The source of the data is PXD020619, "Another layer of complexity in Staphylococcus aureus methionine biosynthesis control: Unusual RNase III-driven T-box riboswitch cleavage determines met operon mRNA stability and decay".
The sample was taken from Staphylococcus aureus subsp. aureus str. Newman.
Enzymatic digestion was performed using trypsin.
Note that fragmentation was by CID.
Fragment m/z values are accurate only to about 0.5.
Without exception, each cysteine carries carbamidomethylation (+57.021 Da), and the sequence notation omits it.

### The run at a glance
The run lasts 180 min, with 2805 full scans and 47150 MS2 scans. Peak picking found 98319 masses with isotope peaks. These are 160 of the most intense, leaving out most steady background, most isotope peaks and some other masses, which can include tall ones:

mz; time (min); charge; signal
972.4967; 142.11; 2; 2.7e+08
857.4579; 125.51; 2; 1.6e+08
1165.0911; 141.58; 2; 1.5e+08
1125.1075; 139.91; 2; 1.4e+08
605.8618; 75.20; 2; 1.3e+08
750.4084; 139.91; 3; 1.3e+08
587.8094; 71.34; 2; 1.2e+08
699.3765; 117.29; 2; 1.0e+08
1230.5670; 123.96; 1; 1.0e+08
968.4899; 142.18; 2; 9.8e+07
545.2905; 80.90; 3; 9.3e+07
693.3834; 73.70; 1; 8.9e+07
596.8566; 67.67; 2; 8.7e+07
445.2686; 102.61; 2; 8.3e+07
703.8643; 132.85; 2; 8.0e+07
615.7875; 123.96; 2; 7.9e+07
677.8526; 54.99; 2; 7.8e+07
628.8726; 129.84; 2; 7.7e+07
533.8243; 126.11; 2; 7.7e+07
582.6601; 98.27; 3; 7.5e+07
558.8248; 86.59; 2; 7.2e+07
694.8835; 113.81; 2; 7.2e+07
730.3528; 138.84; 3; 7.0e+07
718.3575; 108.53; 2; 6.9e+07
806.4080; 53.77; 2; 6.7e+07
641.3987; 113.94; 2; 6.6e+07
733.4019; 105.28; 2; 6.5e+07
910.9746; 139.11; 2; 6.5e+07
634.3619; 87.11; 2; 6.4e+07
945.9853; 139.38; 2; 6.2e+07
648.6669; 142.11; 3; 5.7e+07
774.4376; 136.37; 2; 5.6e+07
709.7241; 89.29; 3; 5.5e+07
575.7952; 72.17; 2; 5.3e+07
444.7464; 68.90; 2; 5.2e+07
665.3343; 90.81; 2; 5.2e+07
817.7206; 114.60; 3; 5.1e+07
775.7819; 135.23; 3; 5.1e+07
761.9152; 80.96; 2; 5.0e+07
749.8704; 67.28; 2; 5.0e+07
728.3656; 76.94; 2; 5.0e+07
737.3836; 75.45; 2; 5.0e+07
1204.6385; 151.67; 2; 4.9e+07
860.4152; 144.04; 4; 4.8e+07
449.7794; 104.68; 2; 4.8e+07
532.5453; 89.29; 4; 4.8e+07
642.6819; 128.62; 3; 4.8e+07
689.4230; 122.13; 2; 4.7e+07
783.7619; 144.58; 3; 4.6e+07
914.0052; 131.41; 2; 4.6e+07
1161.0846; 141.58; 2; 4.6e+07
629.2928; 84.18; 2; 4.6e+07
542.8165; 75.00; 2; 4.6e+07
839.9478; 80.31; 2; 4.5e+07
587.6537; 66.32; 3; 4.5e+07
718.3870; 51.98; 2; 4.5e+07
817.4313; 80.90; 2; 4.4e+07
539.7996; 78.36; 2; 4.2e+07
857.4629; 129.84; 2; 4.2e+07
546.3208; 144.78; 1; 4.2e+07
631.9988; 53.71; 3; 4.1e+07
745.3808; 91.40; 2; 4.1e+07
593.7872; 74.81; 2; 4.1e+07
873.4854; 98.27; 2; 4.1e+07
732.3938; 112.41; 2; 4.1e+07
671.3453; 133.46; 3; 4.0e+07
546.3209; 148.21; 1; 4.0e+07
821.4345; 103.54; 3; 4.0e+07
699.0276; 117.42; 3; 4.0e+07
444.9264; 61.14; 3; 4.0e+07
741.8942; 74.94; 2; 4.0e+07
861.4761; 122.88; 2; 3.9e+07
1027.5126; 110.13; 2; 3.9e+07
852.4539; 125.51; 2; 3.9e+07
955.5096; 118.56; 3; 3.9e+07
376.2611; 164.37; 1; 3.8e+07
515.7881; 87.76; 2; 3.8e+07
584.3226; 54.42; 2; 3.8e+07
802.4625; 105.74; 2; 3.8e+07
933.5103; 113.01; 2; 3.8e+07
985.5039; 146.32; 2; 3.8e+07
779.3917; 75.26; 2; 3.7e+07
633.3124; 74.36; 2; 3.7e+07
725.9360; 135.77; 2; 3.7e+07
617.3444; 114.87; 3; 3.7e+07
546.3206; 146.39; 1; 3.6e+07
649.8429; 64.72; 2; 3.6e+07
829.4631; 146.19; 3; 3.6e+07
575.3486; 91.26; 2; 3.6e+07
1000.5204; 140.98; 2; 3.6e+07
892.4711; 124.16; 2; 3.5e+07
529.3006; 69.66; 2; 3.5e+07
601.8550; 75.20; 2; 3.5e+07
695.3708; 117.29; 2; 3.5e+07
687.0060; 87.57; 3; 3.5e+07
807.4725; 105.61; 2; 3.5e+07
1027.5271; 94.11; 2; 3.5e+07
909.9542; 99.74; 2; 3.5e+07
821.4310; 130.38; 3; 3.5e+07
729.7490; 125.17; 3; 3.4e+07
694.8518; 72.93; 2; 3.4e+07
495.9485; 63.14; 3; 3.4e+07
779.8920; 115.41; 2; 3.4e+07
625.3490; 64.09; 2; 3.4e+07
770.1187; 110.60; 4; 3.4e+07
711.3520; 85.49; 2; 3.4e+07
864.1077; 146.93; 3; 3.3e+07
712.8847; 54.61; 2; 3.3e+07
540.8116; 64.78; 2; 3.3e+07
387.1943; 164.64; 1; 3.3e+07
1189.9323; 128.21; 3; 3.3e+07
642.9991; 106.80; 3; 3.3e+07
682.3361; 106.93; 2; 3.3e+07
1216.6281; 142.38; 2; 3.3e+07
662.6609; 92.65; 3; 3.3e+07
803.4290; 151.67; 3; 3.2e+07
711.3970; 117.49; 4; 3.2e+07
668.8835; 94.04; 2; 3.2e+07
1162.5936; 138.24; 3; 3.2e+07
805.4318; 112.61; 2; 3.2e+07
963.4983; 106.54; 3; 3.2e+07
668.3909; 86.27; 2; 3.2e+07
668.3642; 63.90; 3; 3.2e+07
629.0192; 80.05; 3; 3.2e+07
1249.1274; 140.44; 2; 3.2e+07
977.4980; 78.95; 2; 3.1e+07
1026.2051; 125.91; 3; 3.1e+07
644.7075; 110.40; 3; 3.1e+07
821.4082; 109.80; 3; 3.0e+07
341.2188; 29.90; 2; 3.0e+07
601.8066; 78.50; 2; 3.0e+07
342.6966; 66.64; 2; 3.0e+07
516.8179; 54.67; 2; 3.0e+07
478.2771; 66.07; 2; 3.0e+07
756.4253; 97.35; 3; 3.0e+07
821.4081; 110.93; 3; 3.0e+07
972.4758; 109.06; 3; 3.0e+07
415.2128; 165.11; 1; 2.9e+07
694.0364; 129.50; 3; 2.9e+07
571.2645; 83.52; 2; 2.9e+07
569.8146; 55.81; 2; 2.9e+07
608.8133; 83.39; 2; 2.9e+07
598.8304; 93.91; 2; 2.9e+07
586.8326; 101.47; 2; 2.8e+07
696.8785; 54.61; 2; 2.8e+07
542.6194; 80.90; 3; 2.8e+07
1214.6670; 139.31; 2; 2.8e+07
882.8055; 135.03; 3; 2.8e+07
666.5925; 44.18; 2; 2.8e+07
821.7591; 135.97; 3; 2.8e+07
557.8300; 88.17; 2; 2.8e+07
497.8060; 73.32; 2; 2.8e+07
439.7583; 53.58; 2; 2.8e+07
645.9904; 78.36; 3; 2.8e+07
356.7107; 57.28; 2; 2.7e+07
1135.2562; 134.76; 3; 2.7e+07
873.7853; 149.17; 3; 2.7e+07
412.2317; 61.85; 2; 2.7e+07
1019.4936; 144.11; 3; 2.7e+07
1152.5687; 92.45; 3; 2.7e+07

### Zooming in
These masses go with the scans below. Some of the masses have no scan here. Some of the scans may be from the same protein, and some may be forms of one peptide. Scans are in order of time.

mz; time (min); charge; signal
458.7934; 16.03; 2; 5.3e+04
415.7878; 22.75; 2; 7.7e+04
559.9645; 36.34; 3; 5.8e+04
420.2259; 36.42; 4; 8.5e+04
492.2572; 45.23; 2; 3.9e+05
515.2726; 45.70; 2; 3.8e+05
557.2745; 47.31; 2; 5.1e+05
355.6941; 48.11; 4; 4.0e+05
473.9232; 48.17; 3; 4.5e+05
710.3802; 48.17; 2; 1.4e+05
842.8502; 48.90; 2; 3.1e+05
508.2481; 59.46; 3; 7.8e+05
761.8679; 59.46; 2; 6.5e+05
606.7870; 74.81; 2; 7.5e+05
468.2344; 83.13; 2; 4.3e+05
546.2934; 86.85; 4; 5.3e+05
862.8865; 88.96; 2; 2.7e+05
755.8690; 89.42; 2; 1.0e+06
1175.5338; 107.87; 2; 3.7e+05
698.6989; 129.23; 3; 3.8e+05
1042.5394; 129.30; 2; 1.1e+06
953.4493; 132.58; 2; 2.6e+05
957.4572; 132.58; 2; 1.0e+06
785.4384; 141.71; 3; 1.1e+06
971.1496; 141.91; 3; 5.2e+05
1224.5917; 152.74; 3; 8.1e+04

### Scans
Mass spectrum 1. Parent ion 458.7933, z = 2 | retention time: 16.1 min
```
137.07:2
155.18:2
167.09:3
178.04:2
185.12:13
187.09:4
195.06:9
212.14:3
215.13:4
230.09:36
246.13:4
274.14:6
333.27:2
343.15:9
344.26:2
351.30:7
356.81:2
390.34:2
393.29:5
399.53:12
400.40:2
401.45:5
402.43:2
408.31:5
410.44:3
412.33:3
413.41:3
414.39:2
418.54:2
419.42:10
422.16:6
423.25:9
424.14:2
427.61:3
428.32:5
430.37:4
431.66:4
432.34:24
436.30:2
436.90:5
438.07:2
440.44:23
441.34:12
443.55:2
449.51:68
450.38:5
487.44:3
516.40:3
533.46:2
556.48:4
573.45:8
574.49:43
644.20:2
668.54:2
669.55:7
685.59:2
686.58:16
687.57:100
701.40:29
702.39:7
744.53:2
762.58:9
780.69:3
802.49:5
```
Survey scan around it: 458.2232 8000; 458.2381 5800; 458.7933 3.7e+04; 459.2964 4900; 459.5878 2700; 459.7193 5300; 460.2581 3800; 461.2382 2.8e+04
Suggested sequence: TQISK[+8.0142]PVK[+8.0142] (0.99)
Marked peaks:
155.18,y1
351.30,y3
487.44,y4
574.49,y5
687.57,y6
408.31,y7(2+)
230.09,b2
343.15,b3
430.37,b4
762.58,b7
556.48,y5-H2O
669.55,y6-H2O
399.53,y7-H2O(2+)
212.14,b2-H2O
412.33,b4-H2O
744.53,b7-H2O
449.51,parent-H2O(2+)

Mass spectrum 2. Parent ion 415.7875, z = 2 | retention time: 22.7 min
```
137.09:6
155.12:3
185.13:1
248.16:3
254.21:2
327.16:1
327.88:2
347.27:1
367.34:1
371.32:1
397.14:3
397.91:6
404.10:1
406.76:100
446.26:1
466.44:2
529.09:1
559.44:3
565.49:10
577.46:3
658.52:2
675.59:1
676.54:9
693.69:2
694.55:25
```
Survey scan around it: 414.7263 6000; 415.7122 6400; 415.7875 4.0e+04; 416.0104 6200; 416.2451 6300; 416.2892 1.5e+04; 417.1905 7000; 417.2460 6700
Suggested sequence: K[+8.0142]EVVLVK[+8.0142] (0.99)
Marked peaks:
155.12,y1
367.34,y3
565.49,y5
694.55,y6
577.46,b5
676.54,b6
137.09,y1-H2O
248.16,b2-H2O
559.44,b5-H2O
658.52,b6-H2O
406.76,parent-H2O(2+)

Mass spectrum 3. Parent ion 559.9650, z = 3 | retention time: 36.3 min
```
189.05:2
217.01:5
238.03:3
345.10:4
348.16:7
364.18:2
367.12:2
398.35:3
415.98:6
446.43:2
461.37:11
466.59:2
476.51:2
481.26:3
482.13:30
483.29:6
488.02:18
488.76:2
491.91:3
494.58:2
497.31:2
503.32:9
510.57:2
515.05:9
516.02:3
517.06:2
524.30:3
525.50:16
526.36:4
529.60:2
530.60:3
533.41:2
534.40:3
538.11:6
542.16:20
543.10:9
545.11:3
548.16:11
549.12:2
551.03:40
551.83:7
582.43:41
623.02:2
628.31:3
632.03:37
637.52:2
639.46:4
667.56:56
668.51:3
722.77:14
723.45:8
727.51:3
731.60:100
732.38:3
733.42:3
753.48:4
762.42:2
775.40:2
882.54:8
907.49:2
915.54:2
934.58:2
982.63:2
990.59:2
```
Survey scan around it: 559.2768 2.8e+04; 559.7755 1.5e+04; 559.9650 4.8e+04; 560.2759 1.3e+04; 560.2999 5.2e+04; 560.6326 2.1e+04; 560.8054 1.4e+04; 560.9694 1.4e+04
Suggested sequence: SEQAVIEGHPLHPGAK[+8.0142] (0.99)
Marked peaks:
461.37,y9(2+)
525.50,y10(2+)
582.43,y11(2+)
632.03,y12(2+)
667.56,y13(2+)
731.60,y14(2+)
488.02,y14(3+)
217.01,b2
345.10,b3
415.98,b4
515.05,b5
628.31,b6
482.13,y14-H2O(3+) or y14-NH3(3+)
722.77,y14-NH3(2+) or y14-H2O(2+)
516.02,b5 M+1

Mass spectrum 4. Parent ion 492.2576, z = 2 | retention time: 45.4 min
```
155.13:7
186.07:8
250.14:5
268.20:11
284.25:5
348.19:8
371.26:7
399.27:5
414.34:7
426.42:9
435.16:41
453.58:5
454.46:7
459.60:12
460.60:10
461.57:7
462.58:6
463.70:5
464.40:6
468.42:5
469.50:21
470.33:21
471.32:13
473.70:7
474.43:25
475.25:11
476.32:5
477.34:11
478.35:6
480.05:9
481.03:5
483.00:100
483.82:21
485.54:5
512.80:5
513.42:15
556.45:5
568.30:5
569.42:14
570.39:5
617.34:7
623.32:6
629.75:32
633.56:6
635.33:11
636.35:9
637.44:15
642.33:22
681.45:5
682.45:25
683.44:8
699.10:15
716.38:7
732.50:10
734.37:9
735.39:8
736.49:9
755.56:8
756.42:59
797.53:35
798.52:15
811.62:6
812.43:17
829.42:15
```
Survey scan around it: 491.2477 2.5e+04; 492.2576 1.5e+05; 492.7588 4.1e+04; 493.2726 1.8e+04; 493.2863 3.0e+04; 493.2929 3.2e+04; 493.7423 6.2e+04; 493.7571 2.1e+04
Suggested sequence: GGINENMIK[+8.0142] (0.99)
Marked peaks:
155.13,y1
268.20,y2
399.27,y3
513.42,y4
642.33,y5
756.42,y6
435.16,y7(2+)
716.38,b7
829.42,b8
250.14,y2-H2O
568.30,b6-NH3
812.43,b8-NH3
483.00,parent-H2O(2+)

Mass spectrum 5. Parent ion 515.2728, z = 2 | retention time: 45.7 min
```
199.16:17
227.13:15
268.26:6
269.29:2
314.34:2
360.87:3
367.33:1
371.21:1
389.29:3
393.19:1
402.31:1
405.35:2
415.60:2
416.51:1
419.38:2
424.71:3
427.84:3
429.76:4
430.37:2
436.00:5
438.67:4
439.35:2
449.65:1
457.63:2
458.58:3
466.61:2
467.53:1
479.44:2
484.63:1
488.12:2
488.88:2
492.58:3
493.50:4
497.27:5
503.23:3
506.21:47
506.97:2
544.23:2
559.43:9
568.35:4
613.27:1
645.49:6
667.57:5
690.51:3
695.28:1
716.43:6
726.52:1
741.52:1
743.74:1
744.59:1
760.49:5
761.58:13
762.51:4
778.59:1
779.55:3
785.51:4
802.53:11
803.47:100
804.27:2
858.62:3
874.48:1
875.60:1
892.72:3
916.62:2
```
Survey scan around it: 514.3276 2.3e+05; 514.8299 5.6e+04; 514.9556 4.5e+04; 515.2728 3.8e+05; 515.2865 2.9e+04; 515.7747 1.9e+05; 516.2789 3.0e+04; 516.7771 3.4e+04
Suggested sequence: LISATEEMK[+8.0142] (0.99)
Marked peaks:
645.49,y5
803.47,y7
227.13,b2
314.34,b3
268.26,y2-H2O
785.51,y7-H2O
199.16,a2
506.21,parent-H2O(2+)

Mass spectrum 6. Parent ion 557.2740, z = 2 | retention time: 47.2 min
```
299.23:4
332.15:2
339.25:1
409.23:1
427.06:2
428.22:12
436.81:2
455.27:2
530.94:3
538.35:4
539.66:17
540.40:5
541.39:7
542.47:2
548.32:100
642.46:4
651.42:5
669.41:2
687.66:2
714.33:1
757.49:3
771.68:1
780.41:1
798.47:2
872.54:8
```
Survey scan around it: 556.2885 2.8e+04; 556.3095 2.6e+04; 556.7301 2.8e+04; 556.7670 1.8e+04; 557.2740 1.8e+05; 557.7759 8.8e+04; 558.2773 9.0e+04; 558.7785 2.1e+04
Suggested sequence: QIDDTLENR[+10.0083] (0.99)
Marked peaks:
299.23,y2
428.22,y3
541.39,y4
642.46,y5
757.49,y6
872.54,y7
436.81,y7(2+)
339.25,b3-H2O
455.27,b4-NH3
669.41,b6-NH3
798.47,b7-NH3
548.32,parent-H2O(2+)
542.47,y4 M+1

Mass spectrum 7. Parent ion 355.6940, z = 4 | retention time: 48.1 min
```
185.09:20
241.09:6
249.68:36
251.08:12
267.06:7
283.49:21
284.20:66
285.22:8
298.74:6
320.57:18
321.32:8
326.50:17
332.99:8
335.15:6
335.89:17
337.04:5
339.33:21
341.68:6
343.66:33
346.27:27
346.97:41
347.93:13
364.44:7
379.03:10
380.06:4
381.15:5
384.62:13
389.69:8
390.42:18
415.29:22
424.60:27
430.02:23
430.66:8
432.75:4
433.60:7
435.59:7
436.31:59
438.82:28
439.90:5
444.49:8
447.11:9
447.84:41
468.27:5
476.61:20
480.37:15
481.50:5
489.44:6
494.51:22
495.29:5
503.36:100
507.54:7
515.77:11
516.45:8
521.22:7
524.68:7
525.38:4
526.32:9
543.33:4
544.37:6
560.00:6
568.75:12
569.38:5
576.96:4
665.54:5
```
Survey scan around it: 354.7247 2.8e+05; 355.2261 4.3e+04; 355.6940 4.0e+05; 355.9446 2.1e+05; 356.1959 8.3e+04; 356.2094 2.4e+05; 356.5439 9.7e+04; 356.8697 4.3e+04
Suggested sequence: LHQFDK[+8.0142]VEMVR[+10.0083] (0.99)
Marked peaks:
185.09,y1
284.20,y2
415.29,y3
544.37,y4
390.42,y6(2+)
447.84,y7(2+)
521.22,y8(2+)
436.31,y10(3+)
251.08,b2
379.03,b3
526.32,b4
321.32,b5(2+)
503.36,b8(2+)
568.75,b9(2+)
438.82,b7(2+) or y7-H2O(2+)

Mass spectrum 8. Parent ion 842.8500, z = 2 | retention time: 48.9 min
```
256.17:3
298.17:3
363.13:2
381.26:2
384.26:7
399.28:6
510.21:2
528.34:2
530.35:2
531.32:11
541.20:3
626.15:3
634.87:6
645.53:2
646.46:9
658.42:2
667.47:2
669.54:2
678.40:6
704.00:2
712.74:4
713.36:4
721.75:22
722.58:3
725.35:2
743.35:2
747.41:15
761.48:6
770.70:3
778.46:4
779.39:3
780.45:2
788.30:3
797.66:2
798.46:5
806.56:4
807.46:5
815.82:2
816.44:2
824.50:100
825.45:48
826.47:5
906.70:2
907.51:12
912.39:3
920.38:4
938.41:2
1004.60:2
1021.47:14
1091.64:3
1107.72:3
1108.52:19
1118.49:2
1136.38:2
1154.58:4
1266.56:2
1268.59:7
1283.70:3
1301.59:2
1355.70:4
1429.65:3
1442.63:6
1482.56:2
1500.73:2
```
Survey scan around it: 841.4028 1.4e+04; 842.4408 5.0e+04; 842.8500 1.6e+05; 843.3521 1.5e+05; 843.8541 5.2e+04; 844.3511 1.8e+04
Suggested sequence: EISSCSNCTDFQAR[+10.0083] (0.99)
Marked peaks:
256.17,y2
384.26,y3
531.32,y4
646.46,y5
747.41,y6
907.51,y7
1021.47,y8
1108.52,y9
1268.59,y10
634.87,y10(2+)
1355.70,y11
678.40,y11(2+)
1442.63,y12
721.75,y12(2+)
938.41,b8
1154.58,b10
1301.59,b11
1429.65,b12
1500.73,b13
399.28,b4-H2O
761.48,b7-NH3
920.38,b8-H2O
1136.38,b10-H2O

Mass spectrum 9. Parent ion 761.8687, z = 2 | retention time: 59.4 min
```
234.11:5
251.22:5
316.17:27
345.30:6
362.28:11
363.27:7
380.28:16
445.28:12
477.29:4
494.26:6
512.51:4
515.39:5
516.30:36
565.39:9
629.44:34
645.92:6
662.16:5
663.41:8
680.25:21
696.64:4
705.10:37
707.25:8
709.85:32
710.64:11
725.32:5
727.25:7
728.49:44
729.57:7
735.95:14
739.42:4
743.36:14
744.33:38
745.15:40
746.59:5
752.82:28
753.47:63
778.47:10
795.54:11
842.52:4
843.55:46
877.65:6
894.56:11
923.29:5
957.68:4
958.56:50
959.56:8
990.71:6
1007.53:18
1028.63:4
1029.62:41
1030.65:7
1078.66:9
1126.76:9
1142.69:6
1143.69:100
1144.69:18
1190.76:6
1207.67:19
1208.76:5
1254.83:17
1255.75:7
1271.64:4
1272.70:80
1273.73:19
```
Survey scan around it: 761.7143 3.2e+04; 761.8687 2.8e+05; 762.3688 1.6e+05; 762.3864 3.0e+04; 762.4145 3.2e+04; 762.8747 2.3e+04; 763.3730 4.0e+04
Suggested sequence: NK[+8.0142]ENADDVIAEMR[+10.0083] (0.99)
Marked peaks:
316.17,y2
445.28,y3
516.30,y4
629.44,y5
728.49,y6
843.55,y7
958.56,y8
1029.62,y9
515.39,y9(2+)
1143.69,y10
1272.70,y11
705.10,y12(2+)
251.22,b2
380.28,b3
494.26,b4
565.39,b5
680.25,b6
795.54,b7
894.56,b8
1007.53,b9
1078.66,b10
1207.67,b11
234.11,b2-NH3
362.28,b3-H2O
477.29,b4-NH3
663.41,b6-NH3
778.47,b7-NH3
1190.76,b11-NH3
752.82,parent-H2O(2+)
729.57,y6 M+1
959.56,y8 M+1
1030.65,y9 M+1
1144.69,y10 M+1
1208.76,b11 M+1
1273.73,y11 M+1

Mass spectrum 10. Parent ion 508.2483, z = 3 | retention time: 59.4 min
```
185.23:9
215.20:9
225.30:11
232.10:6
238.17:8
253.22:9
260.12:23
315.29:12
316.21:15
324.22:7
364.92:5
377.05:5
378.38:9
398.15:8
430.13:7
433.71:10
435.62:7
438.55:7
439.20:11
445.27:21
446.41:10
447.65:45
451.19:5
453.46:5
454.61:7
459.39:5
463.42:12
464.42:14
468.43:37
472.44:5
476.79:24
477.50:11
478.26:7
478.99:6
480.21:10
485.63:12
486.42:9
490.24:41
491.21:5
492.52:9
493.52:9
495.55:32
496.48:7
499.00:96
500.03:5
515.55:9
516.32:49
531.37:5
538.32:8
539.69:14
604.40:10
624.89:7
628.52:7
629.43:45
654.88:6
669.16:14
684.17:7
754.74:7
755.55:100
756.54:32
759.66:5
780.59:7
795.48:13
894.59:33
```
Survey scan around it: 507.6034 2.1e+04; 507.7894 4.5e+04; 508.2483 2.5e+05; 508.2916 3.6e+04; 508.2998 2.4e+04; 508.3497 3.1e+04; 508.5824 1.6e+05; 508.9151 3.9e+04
The same neutral mass as scan 9, in a different charge state and at about the same time. The peaks in common include scan 9's b7, b8, y2, y3, y4, y5 and y9(2+).
Suggested sequence: NK[+8.0142]ENADDVIAEMR[+10.0083] (0.99)
Marked peaks:
185.23,y1
316.21,y2
445.27,y3
516.32,y4
629.43,y5
315.29,y5(2+)
364.92,y6(2+)
480.21,y8(2+)
515.55,y9(2+)
795.48,b7
398.15,b7(2+)
894.59,b8
447.65,b8(2+)
539.69,b10(2+)
604.40,b11(2+)
495.55,b9-H2O(2+)

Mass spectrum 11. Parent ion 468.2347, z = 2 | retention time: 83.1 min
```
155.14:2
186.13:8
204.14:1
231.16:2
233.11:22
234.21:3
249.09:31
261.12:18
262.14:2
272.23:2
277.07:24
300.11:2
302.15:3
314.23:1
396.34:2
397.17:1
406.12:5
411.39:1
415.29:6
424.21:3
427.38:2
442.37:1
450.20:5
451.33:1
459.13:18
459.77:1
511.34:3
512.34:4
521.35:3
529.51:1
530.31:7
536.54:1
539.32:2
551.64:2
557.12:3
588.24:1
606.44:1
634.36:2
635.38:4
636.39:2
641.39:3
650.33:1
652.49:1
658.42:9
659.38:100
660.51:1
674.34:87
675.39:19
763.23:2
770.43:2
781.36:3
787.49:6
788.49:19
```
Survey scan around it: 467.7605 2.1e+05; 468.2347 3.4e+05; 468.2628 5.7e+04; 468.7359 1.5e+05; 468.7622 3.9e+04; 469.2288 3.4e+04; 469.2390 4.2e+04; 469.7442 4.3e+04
Suggested sequence: FEEDLFK[+8.0142] (0.99)
Marked peaks:
302.15,y2
415.29,y3
530.31,y4
659.38,y5
788.49,y6
277.07,b2
406.12,b3
521.35,b4
634.36,b5
781.36,b6
512.34,y4-H2O
641.39,y5-H2O
770.43,y6-H2O
249.09,a2
459.13,parent-H2O(2+)
660.51,y5 M+1

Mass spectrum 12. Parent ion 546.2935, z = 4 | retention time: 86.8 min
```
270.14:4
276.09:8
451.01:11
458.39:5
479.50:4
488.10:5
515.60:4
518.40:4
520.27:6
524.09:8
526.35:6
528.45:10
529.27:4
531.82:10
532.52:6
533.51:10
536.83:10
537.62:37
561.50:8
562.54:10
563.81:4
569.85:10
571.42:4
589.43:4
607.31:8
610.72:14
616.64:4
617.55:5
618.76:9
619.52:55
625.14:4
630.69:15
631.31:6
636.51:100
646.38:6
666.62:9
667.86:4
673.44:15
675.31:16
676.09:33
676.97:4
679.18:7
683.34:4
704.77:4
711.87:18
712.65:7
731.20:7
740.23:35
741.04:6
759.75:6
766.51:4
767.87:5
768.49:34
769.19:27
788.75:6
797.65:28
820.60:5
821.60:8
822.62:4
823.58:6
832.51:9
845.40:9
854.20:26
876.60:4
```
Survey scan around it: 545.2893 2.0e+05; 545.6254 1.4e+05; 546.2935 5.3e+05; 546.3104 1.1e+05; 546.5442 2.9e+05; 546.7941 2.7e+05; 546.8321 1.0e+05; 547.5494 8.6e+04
Suggested sequence: FQSLLNELNLEHHQPLNK[+8.0142] (0.99)
Marked peaks:
607.31,y5
562.54,y9(2+)
619.52,y10(2+)
676.09,y11(2+)
451.01,y11(3+)
740.23,y12(2+)
797.65,y13(2+)
854.20,y14(2+)
569.85,y14(3+)
636.51,y16(3+)
276.09,b2
832.51,b7

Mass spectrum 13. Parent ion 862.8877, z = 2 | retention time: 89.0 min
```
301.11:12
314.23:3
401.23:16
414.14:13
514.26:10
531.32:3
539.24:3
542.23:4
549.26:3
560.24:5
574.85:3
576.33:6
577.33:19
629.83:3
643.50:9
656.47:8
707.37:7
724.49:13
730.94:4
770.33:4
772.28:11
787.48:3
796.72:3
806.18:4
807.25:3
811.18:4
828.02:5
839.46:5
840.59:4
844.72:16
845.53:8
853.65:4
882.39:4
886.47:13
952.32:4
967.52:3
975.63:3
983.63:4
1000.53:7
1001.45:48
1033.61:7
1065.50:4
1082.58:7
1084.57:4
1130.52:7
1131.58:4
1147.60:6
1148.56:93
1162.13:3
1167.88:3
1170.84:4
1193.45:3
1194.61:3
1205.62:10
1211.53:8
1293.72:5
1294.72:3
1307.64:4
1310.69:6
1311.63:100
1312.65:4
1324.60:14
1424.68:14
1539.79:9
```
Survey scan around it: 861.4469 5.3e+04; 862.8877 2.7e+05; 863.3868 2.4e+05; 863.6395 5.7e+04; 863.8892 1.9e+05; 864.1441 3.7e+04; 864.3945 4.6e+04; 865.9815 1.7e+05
Suggested sequence: NADIYFDNEELSER[+10.0083] (0.99)
Marked peaks:
314.23,y2
401.23,y3
514.26,y4
643.50,y5
772.28,y6
886.47,y7
1001.45,y8
1148.56,y9
574.85,y9(2+)
1311.63,y10
656.47,y10(2+)
1424.68,y11
1539.79,y12
301.11,b3
414.14,b4
577.33,b5
724.49,b6
839.46,b7
1082.58,b9
1211.53,b10
1324.60,b11
1130.52,y9-H2O
1293.72,y10-H2O
560.24,b5-NH3
707.37,b6-NH3
1065.50,b9-NH3
1193.45,b10-H2O
1307.64,b11-NH3
549.26,a5
1294.72,y10-H2O M+1
1312.65,y10 M+1

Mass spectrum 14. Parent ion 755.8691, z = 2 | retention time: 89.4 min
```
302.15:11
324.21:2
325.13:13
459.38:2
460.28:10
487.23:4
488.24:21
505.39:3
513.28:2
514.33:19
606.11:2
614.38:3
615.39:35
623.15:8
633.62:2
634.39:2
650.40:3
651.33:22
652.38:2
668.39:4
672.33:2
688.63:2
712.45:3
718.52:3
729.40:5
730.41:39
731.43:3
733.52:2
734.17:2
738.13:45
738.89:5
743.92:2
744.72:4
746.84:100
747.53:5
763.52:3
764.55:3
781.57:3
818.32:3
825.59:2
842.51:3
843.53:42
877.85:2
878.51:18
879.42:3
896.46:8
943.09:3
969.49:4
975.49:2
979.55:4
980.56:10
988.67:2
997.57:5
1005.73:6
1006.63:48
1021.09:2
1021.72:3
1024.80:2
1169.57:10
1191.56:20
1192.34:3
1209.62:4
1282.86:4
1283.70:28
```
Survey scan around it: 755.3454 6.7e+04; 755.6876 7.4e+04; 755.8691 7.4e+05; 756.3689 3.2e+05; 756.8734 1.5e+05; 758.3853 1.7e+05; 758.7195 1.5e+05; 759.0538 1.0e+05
Suggested sequence: QVNYYIDTPDFK[+8.0142] (0.99)
Marked peaks:
302.15,y2
514.33,y4
615.39,y5
730.41,y6
843.53,y7
1006.63,y8
1169.57,y9
1283.70,y10
505.39,b4
668.39,b5
781.57,b6
896.46,b7
997.57,b8
1209.62,b10
712.45,y6-H2O
324.21,b3-H2O
325.13,b3-NH3
487.23,b4-H2O
488.24,b4-NH3
650.40,b5-H2O
651.33,b5-NH3
763.52,b6-H2O
878.51,b7-H2O
979.55,b8-H2O
980.56,b8-NH3
1191.56,b10-H2O
969.49,a8
746.84,parent-H2O(2+)
652.38,b5-NH3 M+1
731.43,y6 M+1

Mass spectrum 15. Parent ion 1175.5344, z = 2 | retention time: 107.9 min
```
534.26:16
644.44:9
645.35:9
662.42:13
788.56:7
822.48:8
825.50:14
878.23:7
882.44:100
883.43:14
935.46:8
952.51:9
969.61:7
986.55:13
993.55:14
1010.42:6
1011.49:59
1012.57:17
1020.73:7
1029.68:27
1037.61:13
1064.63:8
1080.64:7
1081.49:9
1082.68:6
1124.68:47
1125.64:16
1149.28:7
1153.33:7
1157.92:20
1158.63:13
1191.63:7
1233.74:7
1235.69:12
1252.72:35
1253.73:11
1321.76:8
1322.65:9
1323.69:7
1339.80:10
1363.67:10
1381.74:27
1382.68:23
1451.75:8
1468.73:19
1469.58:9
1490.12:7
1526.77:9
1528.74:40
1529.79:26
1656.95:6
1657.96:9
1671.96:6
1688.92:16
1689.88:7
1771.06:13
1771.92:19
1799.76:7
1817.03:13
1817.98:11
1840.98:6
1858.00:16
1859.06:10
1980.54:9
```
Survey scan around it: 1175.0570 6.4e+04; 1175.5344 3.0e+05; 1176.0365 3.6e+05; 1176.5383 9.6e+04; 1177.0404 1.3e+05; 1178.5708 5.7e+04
Suggested sequence: YESLSNQFEQLEGYQYESK[+8.0142] (0.99)
Marked peaks:
534.26,y4
662.42,y5
825.50,y6
882.44,y7
1011.49,y8
1124.68,y9
1252.72,y10
1381.74,y11
1528.74,y12
1656.95,y13
1771.06,y14
1858.00,y15
1029.68,y17(2+)
822.48,b7
969.61,b8
1339.80,b11
1468.73,b12
1688.92,b14
1817.03,b15
644.44,y5-H2O
993.55,y8-H2O
1235.69,y10-NH3
1363.67,y11-H2O
1840.98,y15-NH3
1020.73,y17-H2O(2+)
952.51,b8-NH3
1080.64,b9-H2O
1081.49,b9-NH3
1321.76,b11-H2O
1322.65,b11-NH3
1451.75,b12-NH3
1671.96,b14-NH3
1799.76,b15-NH3
883.43,y7 M+1
1012.57,y8 M+1
1082.68,b9-NH3 M+1
1125.64,y9 M+1
1253.73,y10 M+1
1323.69,b11-NH3 M+1
1382.68,y11 M+1
1469.58,b12 M+1
1529.79,y12 M+1
1689.88,b14 M+1
1817.98,b15 M+1
1859.06,y15 M+1

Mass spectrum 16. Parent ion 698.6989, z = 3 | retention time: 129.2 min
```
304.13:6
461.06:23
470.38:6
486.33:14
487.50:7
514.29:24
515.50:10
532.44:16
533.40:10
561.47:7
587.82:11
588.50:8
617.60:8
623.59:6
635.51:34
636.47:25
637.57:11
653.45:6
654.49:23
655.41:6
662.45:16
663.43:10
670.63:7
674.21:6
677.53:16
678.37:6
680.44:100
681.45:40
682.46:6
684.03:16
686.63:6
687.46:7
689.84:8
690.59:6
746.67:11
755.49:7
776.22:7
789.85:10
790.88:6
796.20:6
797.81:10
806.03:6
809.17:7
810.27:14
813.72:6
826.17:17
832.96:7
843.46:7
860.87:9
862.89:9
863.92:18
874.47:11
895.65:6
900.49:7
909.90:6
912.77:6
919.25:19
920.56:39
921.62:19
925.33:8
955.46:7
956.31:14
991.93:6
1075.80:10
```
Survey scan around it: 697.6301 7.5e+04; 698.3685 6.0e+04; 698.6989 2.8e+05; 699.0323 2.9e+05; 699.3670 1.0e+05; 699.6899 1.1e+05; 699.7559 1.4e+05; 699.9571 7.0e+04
Suggested sequence: no peptide assigned

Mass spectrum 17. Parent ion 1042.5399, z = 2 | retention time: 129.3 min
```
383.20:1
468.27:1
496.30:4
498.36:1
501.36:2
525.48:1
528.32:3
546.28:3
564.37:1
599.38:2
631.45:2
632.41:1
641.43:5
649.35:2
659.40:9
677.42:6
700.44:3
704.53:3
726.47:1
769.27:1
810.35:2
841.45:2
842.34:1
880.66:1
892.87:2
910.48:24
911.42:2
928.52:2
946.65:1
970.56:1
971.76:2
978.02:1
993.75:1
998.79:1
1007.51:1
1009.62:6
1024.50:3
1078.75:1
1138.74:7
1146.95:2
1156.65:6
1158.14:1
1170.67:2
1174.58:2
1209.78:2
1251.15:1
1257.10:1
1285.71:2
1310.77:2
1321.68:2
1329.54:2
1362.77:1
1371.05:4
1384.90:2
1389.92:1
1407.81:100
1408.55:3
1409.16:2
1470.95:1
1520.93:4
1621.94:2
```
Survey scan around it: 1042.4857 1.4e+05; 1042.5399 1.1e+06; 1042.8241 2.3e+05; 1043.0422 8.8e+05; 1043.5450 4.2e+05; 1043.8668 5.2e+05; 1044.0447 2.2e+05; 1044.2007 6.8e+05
Suggested sequence: EGLYTIPTAEVPLTNFYR (0.99)
Marked peaks:
700.44,y5
910.48,y7
1009.62,y8
1138.74,y9
1310.77,y11
1407.81,y12
704.53,y12(2+)
1520.93,y13
677.42,b6
546.28,b5-H2O
659.40,b6-H2O
928.52,b9-H2O
1156.65,b11-H2O
911.42,y7 M+1

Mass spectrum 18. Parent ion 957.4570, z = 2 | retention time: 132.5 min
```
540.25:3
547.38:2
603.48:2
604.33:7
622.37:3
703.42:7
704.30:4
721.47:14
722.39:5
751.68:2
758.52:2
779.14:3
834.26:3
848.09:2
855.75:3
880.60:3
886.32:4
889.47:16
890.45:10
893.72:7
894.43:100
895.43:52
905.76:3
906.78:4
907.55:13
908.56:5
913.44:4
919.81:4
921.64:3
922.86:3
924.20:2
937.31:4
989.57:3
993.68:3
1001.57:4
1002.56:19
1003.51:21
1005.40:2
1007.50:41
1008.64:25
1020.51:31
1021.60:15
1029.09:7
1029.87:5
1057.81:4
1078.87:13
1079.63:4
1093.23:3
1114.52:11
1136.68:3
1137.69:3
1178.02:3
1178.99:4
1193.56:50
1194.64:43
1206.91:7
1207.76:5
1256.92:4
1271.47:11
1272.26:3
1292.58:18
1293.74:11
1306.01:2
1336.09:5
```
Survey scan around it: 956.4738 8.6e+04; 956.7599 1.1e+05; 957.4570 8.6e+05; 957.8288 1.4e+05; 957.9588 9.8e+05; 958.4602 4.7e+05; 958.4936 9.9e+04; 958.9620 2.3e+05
Suggested sequence: TYDLEVWLPSYNDYK[+8.0142] (0.45); else TYDIEVWLPSYNDYK[+8.0142] (0.45)
Leucine and isoleucine cannot be told apart here.
Marked peaks (best match):
547.38,y4
894.43,y7
1007.50,y8
1193.56,y9
1292.58,y10
622.37,b5
721.47,b6
1020.51,b8
989.57,y8-H2O
604.33,b5-H2O
703.42,b6-H2O
889.47,b7-H2O
1002.56,b8-H2O
1003.51,b8-NH3
704.30,b6-H2O M+1
722.39,b6 M+1
890.45,b7-H2O M+1
895.43,y7 M+1
1008.64,y8 M+1
1021.60,b8 M+1
1194.64,y9 M+1
1293.74,y10 M+1

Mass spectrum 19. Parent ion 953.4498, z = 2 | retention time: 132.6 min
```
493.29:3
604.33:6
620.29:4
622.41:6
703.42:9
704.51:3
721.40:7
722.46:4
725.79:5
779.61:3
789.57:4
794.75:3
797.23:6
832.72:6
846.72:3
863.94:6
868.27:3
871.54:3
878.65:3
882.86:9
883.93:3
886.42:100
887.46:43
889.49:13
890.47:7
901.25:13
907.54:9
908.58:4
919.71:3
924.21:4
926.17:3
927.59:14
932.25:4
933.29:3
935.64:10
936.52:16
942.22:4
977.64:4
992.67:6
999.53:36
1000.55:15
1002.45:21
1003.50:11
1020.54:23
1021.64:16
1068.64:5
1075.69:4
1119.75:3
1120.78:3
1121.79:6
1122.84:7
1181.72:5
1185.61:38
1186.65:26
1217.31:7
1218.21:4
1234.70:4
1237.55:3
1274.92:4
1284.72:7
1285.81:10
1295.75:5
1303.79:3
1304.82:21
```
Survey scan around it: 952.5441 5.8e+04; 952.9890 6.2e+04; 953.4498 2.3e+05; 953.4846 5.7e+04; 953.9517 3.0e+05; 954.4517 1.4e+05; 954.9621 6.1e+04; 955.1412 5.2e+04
Suggested sequence: TYDLEVWLPSYNDYK (0.45); else TYDIEVWLPSYNDYK (0.45)
Leucine and isoleucine cannot be told apart here.
Marked peaks (best match):
886.42,y7
999.53,y8
1185.61,y9
1284.72,y10
493.29,b4
622.41,b5
721.40,b6
907.54,b7
1020.54,b8
604.33,b5-H2O
703.42,b6-H2O
889.49,b7-H2O
1002.45,b8-H2O
704.51,b6-H2O M+1
722.46,b6 M+1
887.46,y7 M+1
890.47,b7-H2O M+1
908.58,b7 M+1
1000.55,y8 M+1
1003.50,b8-H2O M+1
1021.64,b8 M+1

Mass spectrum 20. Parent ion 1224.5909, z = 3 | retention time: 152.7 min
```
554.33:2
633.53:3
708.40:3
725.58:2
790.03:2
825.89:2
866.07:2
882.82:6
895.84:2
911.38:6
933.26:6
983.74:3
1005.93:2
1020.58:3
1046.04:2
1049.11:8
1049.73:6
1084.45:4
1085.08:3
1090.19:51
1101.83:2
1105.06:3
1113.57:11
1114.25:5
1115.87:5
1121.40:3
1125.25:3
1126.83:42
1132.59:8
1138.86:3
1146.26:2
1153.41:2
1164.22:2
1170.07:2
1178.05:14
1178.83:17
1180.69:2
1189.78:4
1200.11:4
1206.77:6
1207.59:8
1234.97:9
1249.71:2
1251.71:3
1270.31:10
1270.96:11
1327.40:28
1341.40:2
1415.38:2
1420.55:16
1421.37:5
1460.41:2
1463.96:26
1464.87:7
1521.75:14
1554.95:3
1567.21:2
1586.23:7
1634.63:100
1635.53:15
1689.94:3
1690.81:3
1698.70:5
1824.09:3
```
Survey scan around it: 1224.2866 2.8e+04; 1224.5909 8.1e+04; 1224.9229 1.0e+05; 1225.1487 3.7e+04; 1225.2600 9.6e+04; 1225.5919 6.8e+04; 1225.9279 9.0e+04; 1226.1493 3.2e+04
Suggested sequence: FEQPEDSWNALEEMTTNAEAILEELGLPYR[+10.0083]R[+10.0083] (0.99)
Marked peaks:
633.53,y10(2+)
725.58,y12(2+)
790.03,y13(2+)
933.26,y16(2+)
983.74,y17(2+)
1049.11,y18(2+)
1113.57,y19(2+)
1178.05,y20(2+)
1234.97,y21(2+)
1270.31,y22(2+)
1327.40,y23(2+)
1420.55,y24(2+)
1463.96,y25(2+)
1634.63,y28(2+)
1090.19,y28(3+)
1132.59,y29(3+)
1126.83,y29-H2O(3+)

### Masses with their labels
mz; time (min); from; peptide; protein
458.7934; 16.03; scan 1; TQISK[+8.0142]PVK[+8.0142]; serS
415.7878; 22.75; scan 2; K[+8.0142]EVVLVK[+8.0142]; ADP-ribose pyrophosphatase (A0A0H3K893)
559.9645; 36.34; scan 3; SEQAVIEGHPLHPGAK[+8.0142]; Aerobactin biosynthesis IucA/IucC family protein (A0A0H3K9S8)
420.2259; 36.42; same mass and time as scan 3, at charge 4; SEQAVIEGHPLHPGAK[+8.0142]; Aerobactin biosynthesis IucA/IucC family protein (A0A0H3K9S8)
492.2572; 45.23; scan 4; GGINENMIK[+8.0142]; Uncharacterized protein (A0A0H3K8F9)
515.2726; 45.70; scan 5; LISATEEMK[+8.0142]; serS
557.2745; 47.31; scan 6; QIDDTLENR[+10.0083]; Uncharacterized protein (A0A0H3K8F9)
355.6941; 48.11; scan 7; LHQFDK[+8.0142]VEMVR[+10.0083]; serS
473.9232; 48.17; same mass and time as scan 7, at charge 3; LHQFDK[+8.0142]VEMVR[+10.0083]; serS
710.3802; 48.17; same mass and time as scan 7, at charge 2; LHQFDK[+8.0142]VEMVR[+10.0083]; serS
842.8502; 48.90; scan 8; EISSCSNCTDFQAR[+10.0083]; serS
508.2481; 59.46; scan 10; NK[+8.0142]ENADDVIAEMR[+10.0083]; serS
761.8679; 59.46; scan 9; NK[+8.0142]ENADDVIAEMR[+10.0083]; serS
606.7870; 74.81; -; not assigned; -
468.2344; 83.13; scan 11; FEEDLFK[+8.0142]; serS
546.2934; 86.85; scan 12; FQSLLNELNLEHHQPLNK[+8.0142]; Uncharacterized protein (A0A0H3K7V4)
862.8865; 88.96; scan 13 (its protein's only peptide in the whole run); NADIYFDNEELSER[+10.0083]; assimilatory sulfite reductase (NADPH) (A0A0H3KFA9) (rests on one peptide)
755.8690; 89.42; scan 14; QVNYYIDTPDFK[+8.0142]; Uncharacterized protein (A0A0H3K7V4)
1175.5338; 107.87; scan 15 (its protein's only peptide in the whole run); YESLSNQFEQLEGYQYESK[+8.0142]; ABC transporter, ATP-binding protein (A0A0H3K9N2) (rests on one peptide)
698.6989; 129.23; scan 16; not assigned; -
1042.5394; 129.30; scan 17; EGLYTIPTAEVPLTNFYR; serS
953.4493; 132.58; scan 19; TYDLEVWLPSYNDYK (I or L uncertain); serS
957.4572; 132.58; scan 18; TYDLEVWLPSYNDYK[+8.0142] (I or L uncertain); serS
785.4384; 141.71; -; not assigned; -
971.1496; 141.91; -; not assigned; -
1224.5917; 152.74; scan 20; FEQPEDSWNALEEMTTNAEAILEELGLPYR[+10.0083]R[+10.0083]; serS

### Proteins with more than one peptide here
- Scans 1, 5, 7, 8, 9, 10, 11, 17, 18, 19 and 20: 9 peptides of Serine--tRNA ligase (serS, A6QD48). These scans cover residues 41-49, 65-77, 214-220, 224-241, 278-319, 334-362 and 421-428 of its 428 residues.
- Scans 4 and 6: 2 peptides of Uncharacterized protein (NWMN_1497, A0A0H3K8F9). These scans cover residues 26-43 of its 96 residues.
- Scans 12 and 14: 2 peptides of Uncharacterized protein (NWMN_0874, A0A0H3K7V4). These scans cover residues 34-45 and 164-181 of its 197 residues.